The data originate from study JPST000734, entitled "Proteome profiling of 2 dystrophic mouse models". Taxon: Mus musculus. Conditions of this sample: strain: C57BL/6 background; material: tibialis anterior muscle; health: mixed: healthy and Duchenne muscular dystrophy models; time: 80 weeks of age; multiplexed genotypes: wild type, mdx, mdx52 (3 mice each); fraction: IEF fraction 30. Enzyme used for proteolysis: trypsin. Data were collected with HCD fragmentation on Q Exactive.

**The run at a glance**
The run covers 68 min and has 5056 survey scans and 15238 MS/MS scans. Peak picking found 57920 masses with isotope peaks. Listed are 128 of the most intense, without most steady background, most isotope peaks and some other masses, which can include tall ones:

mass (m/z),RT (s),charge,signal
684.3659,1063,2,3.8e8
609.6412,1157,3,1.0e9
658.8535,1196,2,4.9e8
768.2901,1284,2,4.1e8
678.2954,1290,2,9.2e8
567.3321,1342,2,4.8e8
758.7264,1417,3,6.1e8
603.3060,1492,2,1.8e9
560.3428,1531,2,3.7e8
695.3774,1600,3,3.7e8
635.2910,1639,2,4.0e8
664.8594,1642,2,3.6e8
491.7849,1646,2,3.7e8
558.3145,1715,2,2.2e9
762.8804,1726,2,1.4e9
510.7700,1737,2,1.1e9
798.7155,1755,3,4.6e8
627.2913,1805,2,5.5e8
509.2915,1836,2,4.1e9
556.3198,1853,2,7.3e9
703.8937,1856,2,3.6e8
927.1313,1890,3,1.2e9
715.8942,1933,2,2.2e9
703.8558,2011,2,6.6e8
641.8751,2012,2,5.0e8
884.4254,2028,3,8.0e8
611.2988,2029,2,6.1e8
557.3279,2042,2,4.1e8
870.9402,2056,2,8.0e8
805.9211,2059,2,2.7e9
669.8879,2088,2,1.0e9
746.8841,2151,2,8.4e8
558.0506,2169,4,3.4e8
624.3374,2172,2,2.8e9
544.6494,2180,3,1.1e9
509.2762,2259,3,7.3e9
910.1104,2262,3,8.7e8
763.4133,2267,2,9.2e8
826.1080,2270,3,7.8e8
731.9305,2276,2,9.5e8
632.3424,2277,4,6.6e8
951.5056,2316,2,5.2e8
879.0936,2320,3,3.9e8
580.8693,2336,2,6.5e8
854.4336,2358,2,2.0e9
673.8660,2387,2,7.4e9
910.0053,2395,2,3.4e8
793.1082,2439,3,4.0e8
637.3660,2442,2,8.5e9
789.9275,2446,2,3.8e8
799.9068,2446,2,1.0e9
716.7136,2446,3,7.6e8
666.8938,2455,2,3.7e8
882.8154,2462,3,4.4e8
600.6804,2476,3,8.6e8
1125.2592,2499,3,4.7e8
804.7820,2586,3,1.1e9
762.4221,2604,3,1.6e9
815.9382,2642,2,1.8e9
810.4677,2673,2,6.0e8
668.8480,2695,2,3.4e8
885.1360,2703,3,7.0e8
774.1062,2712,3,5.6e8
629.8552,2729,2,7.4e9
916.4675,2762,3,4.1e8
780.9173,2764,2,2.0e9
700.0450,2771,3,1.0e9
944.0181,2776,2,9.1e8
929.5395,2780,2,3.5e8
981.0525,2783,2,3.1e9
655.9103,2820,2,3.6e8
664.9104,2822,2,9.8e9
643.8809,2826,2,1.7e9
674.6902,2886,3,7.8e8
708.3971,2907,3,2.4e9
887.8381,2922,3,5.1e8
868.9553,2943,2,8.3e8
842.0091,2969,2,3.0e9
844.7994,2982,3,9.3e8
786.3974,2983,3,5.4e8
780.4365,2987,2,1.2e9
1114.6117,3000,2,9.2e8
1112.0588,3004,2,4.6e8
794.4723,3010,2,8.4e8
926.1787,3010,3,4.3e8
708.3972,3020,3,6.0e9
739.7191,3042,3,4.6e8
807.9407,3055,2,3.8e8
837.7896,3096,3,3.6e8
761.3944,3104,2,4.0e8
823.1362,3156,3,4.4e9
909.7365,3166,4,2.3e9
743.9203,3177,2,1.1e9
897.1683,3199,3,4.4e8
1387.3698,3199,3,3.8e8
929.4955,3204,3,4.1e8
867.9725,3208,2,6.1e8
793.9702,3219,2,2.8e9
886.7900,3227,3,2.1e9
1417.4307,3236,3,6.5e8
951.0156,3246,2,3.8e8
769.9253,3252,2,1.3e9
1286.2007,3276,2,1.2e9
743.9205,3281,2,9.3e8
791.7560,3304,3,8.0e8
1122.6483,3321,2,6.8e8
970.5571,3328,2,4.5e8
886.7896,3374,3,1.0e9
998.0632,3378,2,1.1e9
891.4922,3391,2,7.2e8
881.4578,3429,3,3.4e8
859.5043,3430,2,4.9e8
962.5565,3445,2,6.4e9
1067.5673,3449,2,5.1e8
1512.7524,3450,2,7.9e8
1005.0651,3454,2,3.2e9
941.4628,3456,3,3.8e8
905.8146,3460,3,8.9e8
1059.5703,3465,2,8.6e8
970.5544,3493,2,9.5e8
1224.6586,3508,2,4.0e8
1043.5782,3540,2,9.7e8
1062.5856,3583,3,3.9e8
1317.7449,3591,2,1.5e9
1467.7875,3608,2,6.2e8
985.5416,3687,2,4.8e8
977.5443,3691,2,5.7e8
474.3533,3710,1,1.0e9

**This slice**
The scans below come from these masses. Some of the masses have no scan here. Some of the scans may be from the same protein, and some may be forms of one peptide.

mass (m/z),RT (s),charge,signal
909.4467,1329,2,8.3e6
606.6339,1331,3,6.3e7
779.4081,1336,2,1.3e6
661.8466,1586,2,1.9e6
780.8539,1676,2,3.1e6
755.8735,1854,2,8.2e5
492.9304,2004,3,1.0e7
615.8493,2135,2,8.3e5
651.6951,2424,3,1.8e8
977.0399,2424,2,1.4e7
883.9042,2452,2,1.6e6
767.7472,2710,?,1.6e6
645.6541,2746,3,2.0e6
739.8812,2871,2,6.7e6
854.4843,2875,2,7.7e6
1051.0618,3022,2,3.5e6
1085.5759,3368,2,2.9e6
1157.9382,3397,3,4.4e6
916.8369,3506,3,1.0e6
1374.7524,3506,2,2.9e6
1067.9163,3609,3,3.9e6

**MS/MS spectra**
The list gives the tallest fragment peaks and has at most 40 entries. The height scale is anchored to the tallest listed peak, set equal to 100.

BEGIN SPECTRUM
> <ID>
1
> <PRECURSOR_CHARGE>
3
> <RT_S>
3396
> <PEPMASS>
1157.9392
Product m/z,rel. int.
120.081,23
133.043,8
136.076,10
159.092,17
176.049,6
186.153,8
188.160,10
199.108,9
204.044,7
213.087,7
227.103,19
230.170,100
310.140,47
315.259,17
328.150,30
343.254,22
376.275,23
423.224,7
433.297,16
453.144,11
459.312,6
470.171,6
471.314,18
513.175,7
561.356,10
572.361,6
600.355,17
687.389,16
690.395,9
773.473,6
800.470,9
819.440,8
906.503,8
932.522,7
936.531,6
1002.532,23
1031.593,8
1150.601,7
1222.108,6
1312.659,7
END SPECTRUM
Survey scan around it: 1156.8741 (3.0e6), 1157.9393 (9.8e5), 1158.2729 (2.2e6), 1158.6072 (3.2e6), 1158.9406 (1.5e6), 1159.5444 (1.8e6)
Best candidate: [TMT6plex]-LQESISDFYWYYSGK[TMT6plex]DVIEEQGK[TMT6plex] [0.99]
Source protein: Ryanodine receptor 1 (Ryr1, E9PZQ0)
Assigned peaks:
| m/z | ion |
|---|---|
| 230.170 | whole tag |
| 1002.532 | b7 |
| 376.275 | y1 |
| 120.081 | immonium F |
| 343.254 | b1 |
| 471.314 | b2 |
| 600.355 | b3 |
| 159.092 | immonium W |
| 315.259 | a1 |
| 433.297 | y2 |
| 687.389 | b4 |
| 561.356 | y3 |
| 136.076 | immonium Y |
| 800.470 | b5 |
| 690.395 | y4 |
| 819.440 | y5 |
| 1031.593 | y7 |
| 1312.659 | b9 |
| 932.522 | y6 |
| 572.361 | a3 |

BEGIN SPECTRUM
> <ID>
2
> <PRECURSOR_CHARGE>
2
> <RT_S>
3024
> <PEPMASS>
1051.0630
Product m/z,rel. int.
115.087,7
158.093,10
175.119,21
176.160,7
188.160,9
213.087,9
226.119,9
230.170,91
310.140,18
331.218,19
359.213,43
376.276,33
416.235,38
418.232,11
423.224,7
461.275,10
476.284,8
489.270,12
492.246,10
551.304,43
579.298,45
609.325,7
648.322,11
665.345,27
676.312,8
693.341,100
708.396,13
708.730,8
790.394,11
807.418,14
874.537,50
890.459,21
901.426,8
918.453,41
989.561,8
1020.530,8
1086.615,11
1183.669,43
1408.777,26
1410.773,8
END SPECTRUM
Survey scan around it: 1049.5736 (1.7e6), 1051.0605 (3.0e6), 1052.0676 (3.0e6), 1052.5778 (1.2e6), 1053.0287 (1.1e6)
Best candidate: [TMT6plex]-EGYNPQPPDLSVVTLSR [0.99]
Source protein: Ryanodine receptor 1 (Ryr1, E9PZQ0)
Assigned peaks:
| m/z | ion |
|---|---|
| 693.341 | b4 |
| 230.170 | whole tag |
| 874.537 | y8 |
| 579.298 | b3 |
| 1183.669 | y11 |
| 551.304 | a3 |
| 359.213 | b1 |
| 918.453 | b6 |
| 416.235 | b2 |
| 665.345 | a4 |
| 1408.777 | y13 |
| 890.459 | a6 |
| 175.119 | y1 |
| 331.218 | a1 |
| 310.140 | int. PPD |
| 790.394 | b5 |
| 1086.615 | y10 |
| 158.093 | y1-NH3 |
| 213.087 | int. PD |
| 226.119 | int. PQ |
| 476.284 | y4 |
| 901.426 | b6-NH3 |
| 989.561 | y9 |
| 676.312 | b4-NH3 |
| 423.224 | int. PPDL |
| 609.325 | int. PPDLSV |

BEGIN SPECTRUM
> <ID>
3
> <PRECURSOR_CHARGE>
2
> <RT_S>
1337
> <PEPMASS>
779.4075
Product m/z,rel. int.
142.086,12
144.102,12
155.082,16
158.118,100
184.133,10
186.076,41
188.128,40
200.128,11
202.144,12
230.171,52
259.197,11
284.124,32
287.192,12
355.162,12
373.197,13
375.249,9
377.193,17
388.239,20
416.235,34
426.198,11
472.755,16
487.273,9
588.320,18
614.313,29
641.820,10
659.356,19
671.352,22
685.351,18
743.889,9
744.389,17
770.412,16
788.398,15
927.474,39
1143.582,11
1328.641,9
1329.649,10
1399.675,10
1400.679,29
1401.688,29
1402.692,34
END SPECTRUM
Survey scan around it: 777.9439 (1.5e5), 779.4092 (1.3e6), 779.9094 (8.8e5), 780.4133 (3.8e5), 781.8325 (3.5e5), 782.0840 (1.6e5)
Best candidate: [TMT6plex]-GEATAERPGEAAVA [0.99]
Source protein: Myristoylated alanine-rich C-kinase substrate (Marcks, P26645)
Assigned peaks:
| m/z | ion |
|---|---|
| 230.171 | whole tag |
| 927.474 | b7-NH3 |
| 416.235 | b2 |
| 284.124 | int. PGE |
| 614.313 | y7 |
| 388.239 | a2 |
| 659.356 | b5 |
| 588.320 | b4 |
| 685.351 | b12^2+ |
| 472.755 | b7^2+ |
| 770.412 | y8 |
| 788.398 | b6 |
| 287.192 | b1 |
| 355.162 | int. PGEA |
| 426.198 | int. PGEAA |
| 259.197 | a1 |
| 487.273 | b3 |

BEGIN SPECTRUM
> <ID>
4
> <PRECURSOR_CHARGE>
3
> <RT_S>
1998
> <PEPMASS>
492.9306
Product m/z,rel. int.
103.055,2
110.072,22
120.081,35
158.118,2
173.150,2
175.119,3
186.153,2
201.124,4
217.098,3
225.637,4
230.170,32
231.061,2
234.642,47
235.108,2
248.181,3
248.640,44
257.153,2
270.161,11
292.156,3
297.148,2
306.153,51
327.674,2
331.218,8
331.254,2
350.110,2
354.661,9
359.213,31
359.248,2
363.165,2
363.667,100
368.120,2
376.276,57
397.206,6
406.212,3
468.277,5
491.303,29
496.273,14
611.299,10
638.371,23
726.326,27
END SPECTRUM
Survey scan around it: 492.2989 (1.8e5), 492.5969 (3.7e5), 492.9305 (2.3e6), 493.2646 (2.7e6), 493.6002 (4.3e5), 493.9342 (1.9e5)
Best candidate: [TMT6plex]-EHDDIFDK[TMT6plex] [0.99]
Source protein: Dynamin-like GTPase OPA1, mitochondrial (Opa1, P58281)
Assigned peaks:
| m/z | ion |
|---|---|
| 363.667 | b4^2+ |
| 376.276 | y1 |
| 306.153 | b3^2+ |
| 248.640 | b2^2+ |
| 120.081 | immonium F |
| 230.170 | whole tag |
| 359.213 | b1 |
| 491.303 | y2 |
| 726.326 | b4 |
| 638.371 | y3 |
| 110.072 | immonium H |
| 496.273 | b2 |
| 611.299 | b3 |
| 354.661 | b4-H2O^2+ |
| 331.218 | a1 |
| 468.277 | a2 |
| 231.061 | int. DD |
| 368.120 | int. HDD |
| 297.148 | b3-H2O^2+ |
| 359.248 | y1-NH3 |

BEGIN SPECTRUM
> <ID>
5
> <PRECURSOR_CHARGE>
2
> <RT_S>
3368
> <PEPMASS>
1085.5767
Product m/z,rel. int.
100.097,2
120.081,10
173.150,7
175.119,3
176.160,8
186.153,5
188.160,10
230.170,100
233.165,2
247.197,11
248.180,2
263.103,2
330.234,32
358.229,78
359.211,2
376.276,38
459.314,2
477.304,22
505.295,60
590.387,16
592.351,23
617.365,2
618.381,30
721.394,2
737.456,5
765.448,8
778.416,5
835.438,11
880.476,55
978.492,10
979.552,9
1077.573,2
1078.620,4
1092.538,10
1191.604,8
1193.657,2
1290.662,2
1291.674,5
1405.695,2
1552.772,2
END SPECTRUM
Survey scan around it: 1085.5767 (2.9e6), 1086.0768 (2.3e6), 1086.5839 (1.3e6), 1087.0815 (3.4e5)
Best candidate: [TMT6plex]-QFIFDVVNE[Methyl]GGESEK[TMT6plex] [0.90]
Source protein: Ryanodine receptor 1 (Ryr1, E9PZQ0)
Assigned peaks:
| m/z | ion |
|---|---|
| 230.170 | whole tag |
| 358.229 | b1 |
| 505.295 | b2 |
| 880.476 | b5 |
| 376.276 | y1 |
| 330.234 | a1 |
| 618.381 | b3 |
| 592.351 | y3 |
| 477.304 | a2 |
| 590.387 | a3 |
| 835.438 | y6 |
| 1092.538 | y8 |
| 120.081 | immonium F |
| 978.492 | y7 |
| 979.552 | b6 |
| 1191.604 | y9 |
| 765.448 | b4 |
| 737.456 | a4 |
| 778.416 | y5 |
| 1078.620 | b7 |
| 1405.695 | y11 |
| 263.103 | int. FD |
| 1552.772 | y12 |
| 1290.662 | y10 |
| 721.394 | y4 |

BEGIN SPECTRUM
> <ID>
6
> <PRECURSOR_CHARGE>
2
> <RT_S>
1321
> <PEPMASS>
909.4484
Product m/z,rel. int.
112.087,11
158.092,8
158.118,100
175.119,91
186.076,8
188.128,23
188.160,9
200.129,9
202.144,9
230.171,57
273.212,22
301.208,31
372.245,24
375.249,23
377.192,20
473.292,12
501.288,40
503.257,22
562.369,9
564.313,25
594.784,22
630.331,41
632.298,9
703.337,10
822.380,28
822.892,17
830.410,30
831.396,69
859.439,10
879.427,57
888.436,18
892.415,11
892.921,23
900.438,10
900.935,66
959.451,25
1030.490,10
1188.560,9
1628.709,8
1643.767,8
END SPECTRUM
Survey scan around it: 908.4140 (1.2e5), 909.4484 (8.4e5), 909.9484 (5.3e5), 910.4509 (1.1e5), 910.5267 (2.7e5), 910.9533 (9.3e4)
Best candidate: [TMT6plex]-AAEEAEEAREQAER [0.99]
Source protein: Plectin (Plec, Q9QXS1)
Assigned peaks:
| m/z | ion |
|---|---|
| 175.119 | y1 |
| 900.935 | parent-NH3^2+ |
| 230.171 | whole tag |
| 630.331 | b4 |
| 501.288 | b3 |
| 301.208 | b1 |
| 830.410 | b6 |
| 959.451 | b7 |
| 372.245 | b2 |
| 503.257 | y4 |
| 594.784 | y10^2+ |
| 273.212 | a1 |
| 473.292 | a3 |
| 112.087 | immonium R-NH3 |
| 1030.490 | b8 |
| 859.439 | y7 |
| 900.438 | parent-H2O^2+ |
| 1188.560 | y10 |
| 632.298 | y5 |
| 1643.767 | b13 |
| 158.092 | y1-NH3 |

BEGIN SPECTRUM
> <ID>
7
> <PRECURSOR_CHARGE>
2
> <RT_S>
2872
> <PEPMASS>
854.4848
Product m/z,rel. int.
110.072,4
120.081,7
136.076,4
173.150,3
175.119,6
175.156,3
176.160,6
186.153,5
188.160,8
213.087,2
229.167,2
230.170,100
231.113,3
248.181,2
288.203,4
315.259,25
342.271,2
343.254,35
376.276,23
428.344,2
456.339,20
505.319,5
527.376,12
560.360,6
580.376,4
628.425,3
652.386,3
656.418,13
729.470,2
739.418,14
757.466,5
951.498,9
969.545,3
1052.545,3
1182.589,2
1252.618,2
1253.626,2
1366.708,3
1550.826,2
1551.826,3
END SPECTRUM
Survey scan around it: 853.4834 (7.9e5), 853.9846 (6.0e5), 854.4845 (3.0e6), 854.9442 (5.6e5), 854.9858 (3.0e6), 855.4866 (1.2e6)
Best candidate: [TMT6plex]-ILAETPDSFEK[TMT6plex] [0.99]
Source protein: Nuclear pore complex protein Nup88 (Nup88, Q8CEC0)
Assigned peaks:
| m/z | ion |
|---|---|
| 230.170 | whole tag |
| 343.254 | b1 |
| 315.259 | a1 |
| 376.276 | y1 |
| 456.339 | b2 |
| 739.418 | y4 |
| 656.418 | b4 |
| 527.376 | b3 |
| 951.498 | y6 |
| 120.081 | immonium F |
| 757.466 | b5 |
| 505.319 | y2 |
| 628.425 | a4 |
| 652.386 | y3 |
| 969.545 | b7 |
| 1052.545 | y7 |
| 729.470 | a5 |
| 213.087 | int. PD |
| 1253.626 | y9 isotope |
| 1252.618 | y9 |
| 428.344 | a2 |

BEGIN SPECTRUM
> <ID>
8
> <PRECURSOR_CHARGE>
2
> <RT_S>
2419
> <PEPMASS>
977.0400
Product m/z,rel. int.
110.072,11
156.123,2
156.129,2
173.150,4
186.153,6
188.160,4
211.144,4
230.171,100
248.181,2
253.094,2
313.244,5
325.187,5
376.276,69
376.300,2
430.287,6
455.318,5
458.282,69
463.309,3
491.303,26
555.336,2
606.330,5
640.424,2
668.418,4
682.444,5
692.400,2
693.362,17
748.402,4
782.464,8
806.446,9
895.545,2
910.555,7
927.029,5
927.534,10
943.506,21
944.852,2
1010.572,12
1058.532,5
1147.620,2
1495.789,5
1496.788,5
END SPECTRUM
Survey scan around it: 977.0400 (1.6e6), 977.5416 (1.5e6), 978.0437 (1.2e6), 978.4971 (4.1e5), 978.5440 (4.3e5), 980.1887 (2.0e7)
Best candidate: [TMT6plex]-K[Succinyl]PLNIDHLSDDK[TMT6plex] [0.90]
Source protein: Troponin T, fast skeletal muscle (Tnnt3, Q9QZ47)
Assigned peaks:
| m/z | ion |
|---|---|
| 230.171 | whole tag |
| 376.276 | y1 |
| 458.282 | b1 |
| 491.303 | y2 |
| 943.506 | y6 |
| 693.362 | y4 |
| 1010.572 | b6 |
| 110.072 | immonium H |
| 806.446 | y5 |
| 782.464 | b4 |
| 430.287 | a1 |
| 1058.532 | y7 |
| 325.187 | int. PLN |
| 1496.788 | y11 isotope |
| 1495.789 | y11 |
| 606.330 | y3 |
| 668.418 | b3 |
| 748.402 | y11^2+ |
| 211.144 | int. PL |
| 895.545 | b5 |
| 640.424 | a3 |
| 555.336 | b2 |
| 253.094 | int. DH |

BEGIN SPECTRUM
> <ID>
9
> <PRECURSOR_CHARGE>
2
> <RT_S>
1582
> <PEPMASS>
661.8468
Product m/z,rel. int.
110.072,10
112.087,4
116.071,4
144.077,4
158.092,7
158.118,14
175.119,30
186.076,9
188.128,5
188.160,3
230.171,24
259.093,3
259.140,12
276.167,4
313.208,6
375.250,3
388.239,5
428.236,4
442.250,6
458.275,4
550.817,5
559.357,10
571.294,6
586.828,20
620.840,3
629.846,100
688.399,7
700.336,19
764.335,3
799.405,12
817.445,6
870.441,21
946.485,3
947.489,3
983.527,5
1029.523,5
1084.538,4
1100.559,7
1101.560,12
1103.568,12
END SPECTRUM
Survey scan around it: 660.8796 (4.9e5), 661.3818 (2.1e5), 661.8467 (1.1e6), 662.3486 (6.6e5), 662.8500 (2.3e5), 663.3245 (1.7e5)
Best candidate: [TMT6plex]-M[Oxidation]EEEVAITR [0.99]
Source protein: 2-oxoglutarate dehydrogenase complex component E1 (Ogdh, Q60597)
Assigned peaks:
| m/z | ion |
|---|---|
| 629.846 | parent-CH4SO^2+ |
| 175.119 | y1 |
| 230.171 | whole tag |
| 870.441 | b6-CH4SO |
| 700.336 | b4-CH4SO |
| 799.405 | b5-CH4SO |
| 259.140 | y2-NH3 |
| 559.357 | y5 |
| 158.092 | y1-NH3 |
| 688.399 | y6 |
| 571.294 | b3-CH4SO |
| 817.445 | y7 |
| 442.250 | b2-CH4SO |
| 1029.523 | b7-H2O |
| 983.527 | b7-CH4SO |
| 276.167 | y2 |
| 112.087 | immonium R-NH3 |
| 764.335 | b4 |
| 947.489 | y8 isotope |
| 946.485 | y8 |

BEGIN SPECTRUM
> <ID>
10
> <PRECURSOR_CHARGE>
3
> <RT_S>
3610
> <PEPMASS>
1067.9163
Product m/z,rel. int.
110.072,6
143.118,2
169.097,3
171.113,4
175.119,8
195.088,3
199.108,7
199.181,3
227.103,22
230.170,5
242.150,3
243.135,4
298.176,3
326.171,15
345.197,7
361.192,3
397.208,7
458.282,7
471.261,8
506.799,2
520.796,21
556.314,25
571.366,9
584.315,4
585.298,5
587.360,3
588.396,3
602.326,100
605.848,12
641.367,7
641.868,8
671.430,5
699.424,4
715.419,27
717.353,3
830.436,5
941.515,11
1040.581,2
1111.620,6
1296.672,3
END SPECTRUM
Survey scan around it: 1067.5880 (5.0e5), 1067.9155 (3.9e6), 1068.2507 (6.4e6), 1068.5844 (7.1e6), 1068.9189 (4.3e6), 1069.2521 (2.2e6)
Best candidate: [TMT6plex]-DLLQP[Oxidation]EVAVALLEAQAGTGHIIDPATSAR [0.35]
Source protein: Plectin (Plec, Q9QXS1), if the peptide is right
Assigned peaks:
| m/z | ion |
|---|---|
| 602.326 | y6 |
| 326.171 | int. IDP |
| 941.515 | b6 |
| 571.366 | b3 |
| 175.119 | y1 |
| 397.208 | int. IDPA |
| 345.197 | b1 |
| 458.282 | b2 |
| 110.072 | immonium H |
| 1111.620 | b8 |
| 830.436 | y8 |
| 585.298 | y6-NH3 |
| 671.430 | a4 |
| 230.170 | whole tag |
| 171.113 | int. VA |
| 584.315 | y6-H2O |
| 243.135 | int. LE |
| 699.424 | b4 |
| 717.353 | y7 |
| 242.150 | int. LQ |
| 195.088 | int. GH |
| 169.097 | int. PA |
| 1040.581 | b7 |
| 143.118 | int. VA-CO |

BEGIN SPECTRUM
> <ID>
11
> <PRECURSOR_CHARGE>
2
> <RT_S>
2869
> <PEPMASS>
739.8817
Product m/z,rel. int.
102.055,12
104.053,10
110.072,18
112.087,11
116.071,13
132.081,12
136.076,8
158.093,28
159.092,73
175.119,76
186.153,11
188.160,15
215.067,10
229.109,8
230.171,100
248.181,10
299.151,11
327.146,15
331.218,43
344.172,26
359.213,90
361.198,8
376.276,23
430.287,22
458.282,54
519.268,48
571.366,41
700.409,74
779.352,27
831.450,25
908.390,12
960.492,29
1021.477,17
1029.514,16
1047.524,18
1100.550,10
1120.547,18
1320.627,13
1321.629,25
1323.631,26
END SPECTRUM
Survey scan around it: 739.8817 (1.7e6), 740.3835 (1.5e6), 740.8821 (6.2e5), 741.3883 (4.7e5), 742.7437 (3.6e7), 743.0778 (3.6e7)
Best candidate: [TMT6plex]-EVLEMESAWR [0.99]
Source protein: Plectin (Plec, Q9QXS1)
Assigned peaks:
| m/z | ion |
|---|---|
| 230.171 | whole tag |
| 359.213 | b1 |
| 175.119 | y1 |
| 700.409 | b4 |
| 159.092 | immonium W |
| 458.282 | b2 |
| 519.268 | y4 |
| 331.218 | a1 |
| 571.366 | b3 |
| 960.492 | b6 |
| 158.093 | y1-NH3 |
| 779.352 | y6 |
| 344.172 | y2-NH3 |
| 831.450 | b5 |
| 430.287 | a2 |
| 1120.547 | y9 |
| 1047.524 | b7 |
| 1021.477 | y8 |
| 1029.514 | b7-H2O |
| 908.390 | y7 |
| 102.055 | immonium E |
| 112.087 | immonium R-NH3 |
| 1100.550 | b8-H2O |
| 104.053 | immonium M |
| 361.198 | y2 |

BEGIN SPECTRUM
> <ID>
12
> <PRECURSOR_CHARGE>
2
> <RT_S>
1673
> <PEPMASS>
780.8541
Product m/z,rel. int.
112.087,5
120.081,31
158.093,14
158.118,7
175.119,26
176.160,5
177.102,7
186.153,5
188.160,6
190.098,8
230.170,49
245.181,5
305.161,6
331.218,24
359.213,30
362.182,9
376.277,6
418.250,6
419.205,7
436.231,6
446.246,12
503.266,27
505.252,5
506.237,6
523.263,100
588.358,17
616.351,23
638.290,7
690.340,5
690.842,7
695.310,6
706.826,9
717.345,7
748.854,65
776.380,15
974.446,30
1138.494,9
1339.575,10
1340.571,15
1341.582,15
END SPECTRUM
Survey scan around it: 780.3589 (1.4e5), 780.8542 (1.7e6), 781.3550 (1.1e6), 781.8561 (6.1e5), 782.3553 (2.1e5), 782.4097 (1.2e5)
Best candidate: [TMT6plex]-ESGIC[Carbamidomethyl]M[Oxidation]DSGGFR [0.99]
Source protein: Secernin-2 (Scrn2, Q8VCA8)
Assigned peaks:
| m/z | ion |
|---|---|
| 523.263 | y5 |
| 748.854 | parent-CH4SO^2+ |
| 230.170 | whole tag |
| 120.081 | immonium F |
| 974.446 | b7-CH4SO |
| 359.213 | b1 |
| 503.266 | b3 |
| 175.119 | y1 |
| 331.218 | a1 |
| 616.351 | b4 |
| 588.358 | a4 |
| 776.380 | b5 |
| 158.093 | y1-NH3 |
| 446.246 | b2 |
| 1138.494 | y11-CH4SO |
| 362.182 | y3-NH3 |
| 419.205 | y4-NH3 |
| 638.290 | y6 |
| 305.161 | y2-NH3 |
| 418.250 | a2 |
| 506.237 | y5-NH3 |
| 436.231 | y4 |
| 505.252 | y5-H2O |
| 112.087 | immonium R-NH3 |

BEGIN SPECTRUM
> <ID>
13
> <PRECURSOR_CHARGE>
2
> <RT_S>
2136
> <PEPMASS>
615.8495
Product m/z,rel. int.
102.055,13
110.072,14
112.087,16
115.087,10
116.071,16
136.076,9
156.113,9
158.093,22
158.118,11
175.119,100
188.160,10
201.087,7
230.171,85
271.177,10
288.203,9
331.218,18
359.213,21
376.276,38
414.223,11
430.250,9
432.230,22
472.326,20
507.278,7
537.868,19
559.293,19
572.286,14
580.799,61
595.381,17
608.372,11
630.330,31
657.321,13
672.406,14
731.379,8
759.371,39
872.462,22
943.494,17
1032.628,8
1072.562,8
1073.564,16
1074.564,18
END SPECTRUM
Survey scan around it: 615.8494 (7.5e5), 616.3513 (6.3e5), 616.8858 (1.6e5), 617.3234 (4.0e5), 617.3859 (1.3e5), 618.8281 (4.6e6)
Best candidate: [TMT6plex]-Q[Deamidated]AEAELALR [0.99]
Source protein: Plectin (Plec, Q9QXS1)
Assigned peaks:
| m/z | ion |
|---|---|
| 175.119 | y1 |
| 230.171 | whole tag |
| 759.371 | b5 |
| 630.330 | b4 |
| 158.093 | y1-NH3 |
| 872.462 | b6 |
| 359.213 | b1 |
| 472.326 | y4 |
| 559.293 | b3 |
| 331.218 | a1 |
| 943.494 | b7 |
| 112.087 | immonium R-NH3 |
| 672.406 | y6 |
| 102.055 | immonium E |
| 271.177 | y2-NH3 |
| 288.203 | y2 |
| 430.250 | b2 |
| 731.379 | a5 |
| 201.087 | int. AE |

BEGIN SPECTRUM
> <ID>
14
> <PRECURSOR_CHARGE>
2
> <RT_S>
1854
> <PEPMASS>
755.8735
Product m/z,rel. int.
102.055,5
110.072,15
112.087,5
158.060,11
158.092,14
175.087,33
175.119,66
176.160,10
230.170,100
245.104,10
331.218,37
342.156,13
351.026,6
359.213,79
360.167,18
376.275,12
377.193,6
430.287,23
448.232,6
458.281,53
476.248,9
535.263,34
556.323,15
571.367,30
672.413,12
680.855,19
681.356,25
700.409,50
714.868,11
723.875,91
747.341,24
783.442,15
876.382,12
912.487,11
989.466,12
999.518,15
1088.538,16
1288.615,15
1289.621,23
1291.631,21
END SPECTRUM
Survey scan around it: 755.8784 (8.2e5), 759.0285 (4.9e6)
Against scan 11, the neutral mass is about 31.98 Da heavier. The peaks in common include that scan's b1, b2, b3, b4 and y1.
Best candidate: [TMT6plex]-EVLEM[Oxidation]ESAW[Oxidation]R [0.90]
Source protein: Plectin (Plec, Q9QXS1)
Assigned peaks:
| m/z | ion |
|---|---|
| 230.170 | whole tag |
| 723.875 | parent-CH4SO^2+ |
| 359.213 | b1 |
| 175.119 | y1 |
| 458.281 | b2 |
| 700.409 | b4 |
| 331.218 | a1 |
| 535.263 | y4 |
| 571.367 | b3 |
| 747.341 | y6-CH4SO |
| 430.287 | a2 |
| 360.167 | y2-NH3 |
| 1088.538 | y9-CH4SO |
| 999.518 | b7-CH4SO |
| 783.442 | b5-CH4SO |
| 158.092 | y1-NH3 |
| 672.413 | a4 |
| 989.466 | y8-CH4SO |
| 876.382 | y7-CH4SO |
| 912.487 | b6-CH4SO |
| 448.232 | y3 |
| 377.193 | y2 |
| 112.087 | immonium R-NH3 |
| 102.055 | immonium E |

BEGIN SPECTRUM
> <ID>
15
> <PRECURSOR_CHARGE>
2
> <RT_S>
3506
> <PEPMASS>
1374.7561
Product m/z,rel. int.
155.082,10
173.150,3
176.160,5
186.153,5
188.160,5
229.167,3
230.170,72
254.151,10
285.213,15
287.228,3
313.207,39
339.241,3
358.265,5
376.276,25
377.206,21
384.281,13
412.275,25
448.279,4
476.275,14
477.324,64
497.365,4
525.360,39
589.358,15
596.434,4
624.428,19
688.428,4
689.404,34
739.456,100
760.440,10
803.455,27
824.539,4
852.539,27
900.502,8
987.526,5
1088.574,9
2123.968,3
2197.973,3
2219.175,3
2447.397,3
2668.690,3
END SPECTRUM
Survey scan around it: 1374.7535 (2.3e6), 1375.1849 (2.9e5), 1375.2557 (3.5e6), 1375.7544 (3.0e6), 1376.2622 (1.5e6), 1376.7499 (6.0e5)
Best candidate: [TMT6plex]-M[Oxidation]VLVDLPGVINTVTSGM[Oxidation]APDTK[TMT6plex] [0.90]
Source protein: Dynamin-like GTPase OPA1, mitochondrial (Opa1, P58281)
Assigned peaks:
| m/z | ion |
|---|---|
| 739.456 | b5-CH4SO |
| 230.170 | whole tag |
| 477.324 | y2 |
| 525.360 | b3-CH4SO |
| 689.404 | y4 |
| 803.455 | b5 |
| 852.539 | b6-CH4SO |
| 412.275 | b2-CH4SO |
| 376.276 | y1 |
| 377.206 | b1 |
| 624.428 | b4-CH4SO |
| 589.358 | b3 |
| 476.275 | b2 |
| 254.151 | int. PGV |
| 760.440 | y5 |
| 1088.574 | y9-CH4SO |
| 900.502 | y7-CH4SO |
| 987.526 | y8-CH4SO |
| 358.265 | y1-H2O |
| 688.428 | b4 |
| 448.279 | a2 |

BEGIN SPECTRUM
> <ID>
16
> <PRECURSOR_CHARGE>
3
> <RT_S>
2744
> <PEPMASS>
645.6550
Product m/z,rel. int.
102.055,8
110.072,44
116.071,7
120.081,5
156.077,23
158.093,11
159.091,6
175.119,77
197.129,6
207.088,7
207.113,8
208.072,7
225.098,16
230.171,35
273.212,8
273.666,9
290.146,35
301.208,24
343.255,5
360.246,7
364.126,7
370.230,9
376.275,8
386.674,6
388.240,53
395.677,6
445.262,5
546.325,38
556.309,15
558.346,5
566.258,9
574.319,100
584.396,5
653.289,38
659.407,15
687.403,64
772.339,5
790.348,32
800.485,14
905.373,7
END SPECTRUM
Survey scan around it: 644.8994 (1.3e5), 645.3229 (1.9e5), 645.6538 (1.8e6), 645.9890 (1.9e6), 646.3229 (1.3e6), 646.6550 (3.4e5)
Best candidate: [TMT6plex]-ASWILTEDHSFEDR [0.99]
Source protein: Ryanodine receptor 1 (Ryr1, E9PZQ0)
Assigned peaks:
| m/z | ion |
|---|---|
| 574.319 | b3 |
| 175.119 | y1 |
| 687.403 | b4 |
| 388.240 | b2 |
| 110.072 | immonium H |
| 546.325 | a3 |
| 653.289 | y5 |
| 290.146 | y2 |
| 230.171 | whole tag |
| 790.348 | y6 |
| 301.208 | b1 |
| 225.098 | int. HS |
| 556.309 | b3-H2O |
| 659.407 | a4 |
| 800.485 | b5 |
| 158.093 | y1-NH3 |
| 566.258 | y4 |
| 370.230 | b2-H2O |
| 102.055 | immonium E |
| 273.212 | a1 |
| 360.246 | a2 |
| 207.088 | int. HS-H2O |
| 905.373 | y7 |
| 159.091 | immonium W |
| 386.674 | y6-H2O^2+ |
| 395.677 | y6^2+ |
| 120.081 | immonium F |
| 772.339 | y6-H2O |

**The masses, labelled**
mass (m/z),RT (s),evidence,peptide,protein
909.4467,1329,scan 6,[TMT6plex]-AAEEAEEAREQAER,Plec
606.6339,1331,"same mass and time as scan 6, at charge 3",[TMT6plex]-AAEEAEEAREQAER,Plec
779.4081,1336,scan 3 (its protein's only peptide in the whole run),[TMT6plex]-GEATAERPGEAAVA,Marcks (rests on one peptide)
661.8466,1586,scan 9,[TMT6plex]-M[Oxidation]EEEVAITR,Ogdh
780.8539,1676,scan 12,[TMT6plex]-ESGIC[Carbamidomethyl]M[Oxidation]DSGGFR,Scrn2
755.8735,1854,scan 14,[TMT6plex]-EVLEM[Oxidation]ESAW[Oxidation]R,Plec
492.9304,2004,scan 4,[TMT6plex]-EHDDIFDK[TMT6plex],Opa1
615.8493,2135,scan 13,[TMT6plex]-Q[Deamidated]AEAELALR,Plec
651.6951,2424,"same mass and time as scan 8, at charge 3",[TMT6plex]-K[Succinyl]PLNIDHLSDDK[TMT6plex],Tnnt3
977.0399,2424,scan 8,[TMT6plex]-K[Succinyl]PLNIDHLSDDK[TMT6plex],Tnnt3
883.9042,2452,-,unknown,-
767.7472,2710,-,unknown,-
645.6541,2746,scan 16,[TMT6plex]-ASWILTEDHSFEDR,Ryr1
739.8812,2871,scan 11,[TMT6plex]-EVLEMESAWR,Plec
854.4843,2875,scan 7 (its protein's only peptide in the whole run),[TMT6plex]-ILAETPDSFEK[TMT6plex],Nup88 (rests on one peptide)
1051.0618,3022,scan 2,[TMT6plex]-EGYNPQPPDLSVVTLSR,Ryr1
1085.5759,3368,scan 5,[TMT6plex]-QFIFDVVNE[Methyl]GGESEK[TMT6plex],Ryr1
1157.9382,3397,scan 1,[TMT6plex]-LQESISDFYWYYSGK[TMT6plex]DVIEEQGK[TMT6plex],Ryr1
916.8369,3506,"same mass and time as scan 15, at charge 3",[TMT6plex]-M[Oxidation]VLVDLPGVINTVTSGM[Oxidation]APDTK[TMT6plex],Opa1
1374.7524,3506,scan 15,[TMT6plex]-M[Oxidation]VLVDLPGVINTVTSGM[Oxidation]APDTK[TMT6plex],Opa1
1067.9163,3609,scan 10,[TMT6plex]-DLLQP[Oxidation]EVAVALLEAQAGTGHIIDPATSAR (only a guess),"Plec, if the peptide is right"

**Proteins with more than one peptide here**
- Scans 1, 2, 5 and 16: 4 peptides of Ryanodine receptor 1 (Ryr1, E9PZQ0). These scans cover residues 2854-2870, 3660-3673, 3929-3951 and 4219-4233 of its 5035 residues.
- Scans 4 and 15: 2 peptides of Dynamin-like GTPase OPA1, mitochondrial (Opa1, P58281). These scans cover residues 394-415 and 692-699 of its 960 residues.
- Scans 6, 11, 13 and 14: 3 peptides of Plectin (Plec, Q9QXS1). These scans cover residues 1657-1665, 2234-2247 and 3819-3828 of its 4691 residues. Scan 10 may belong here too.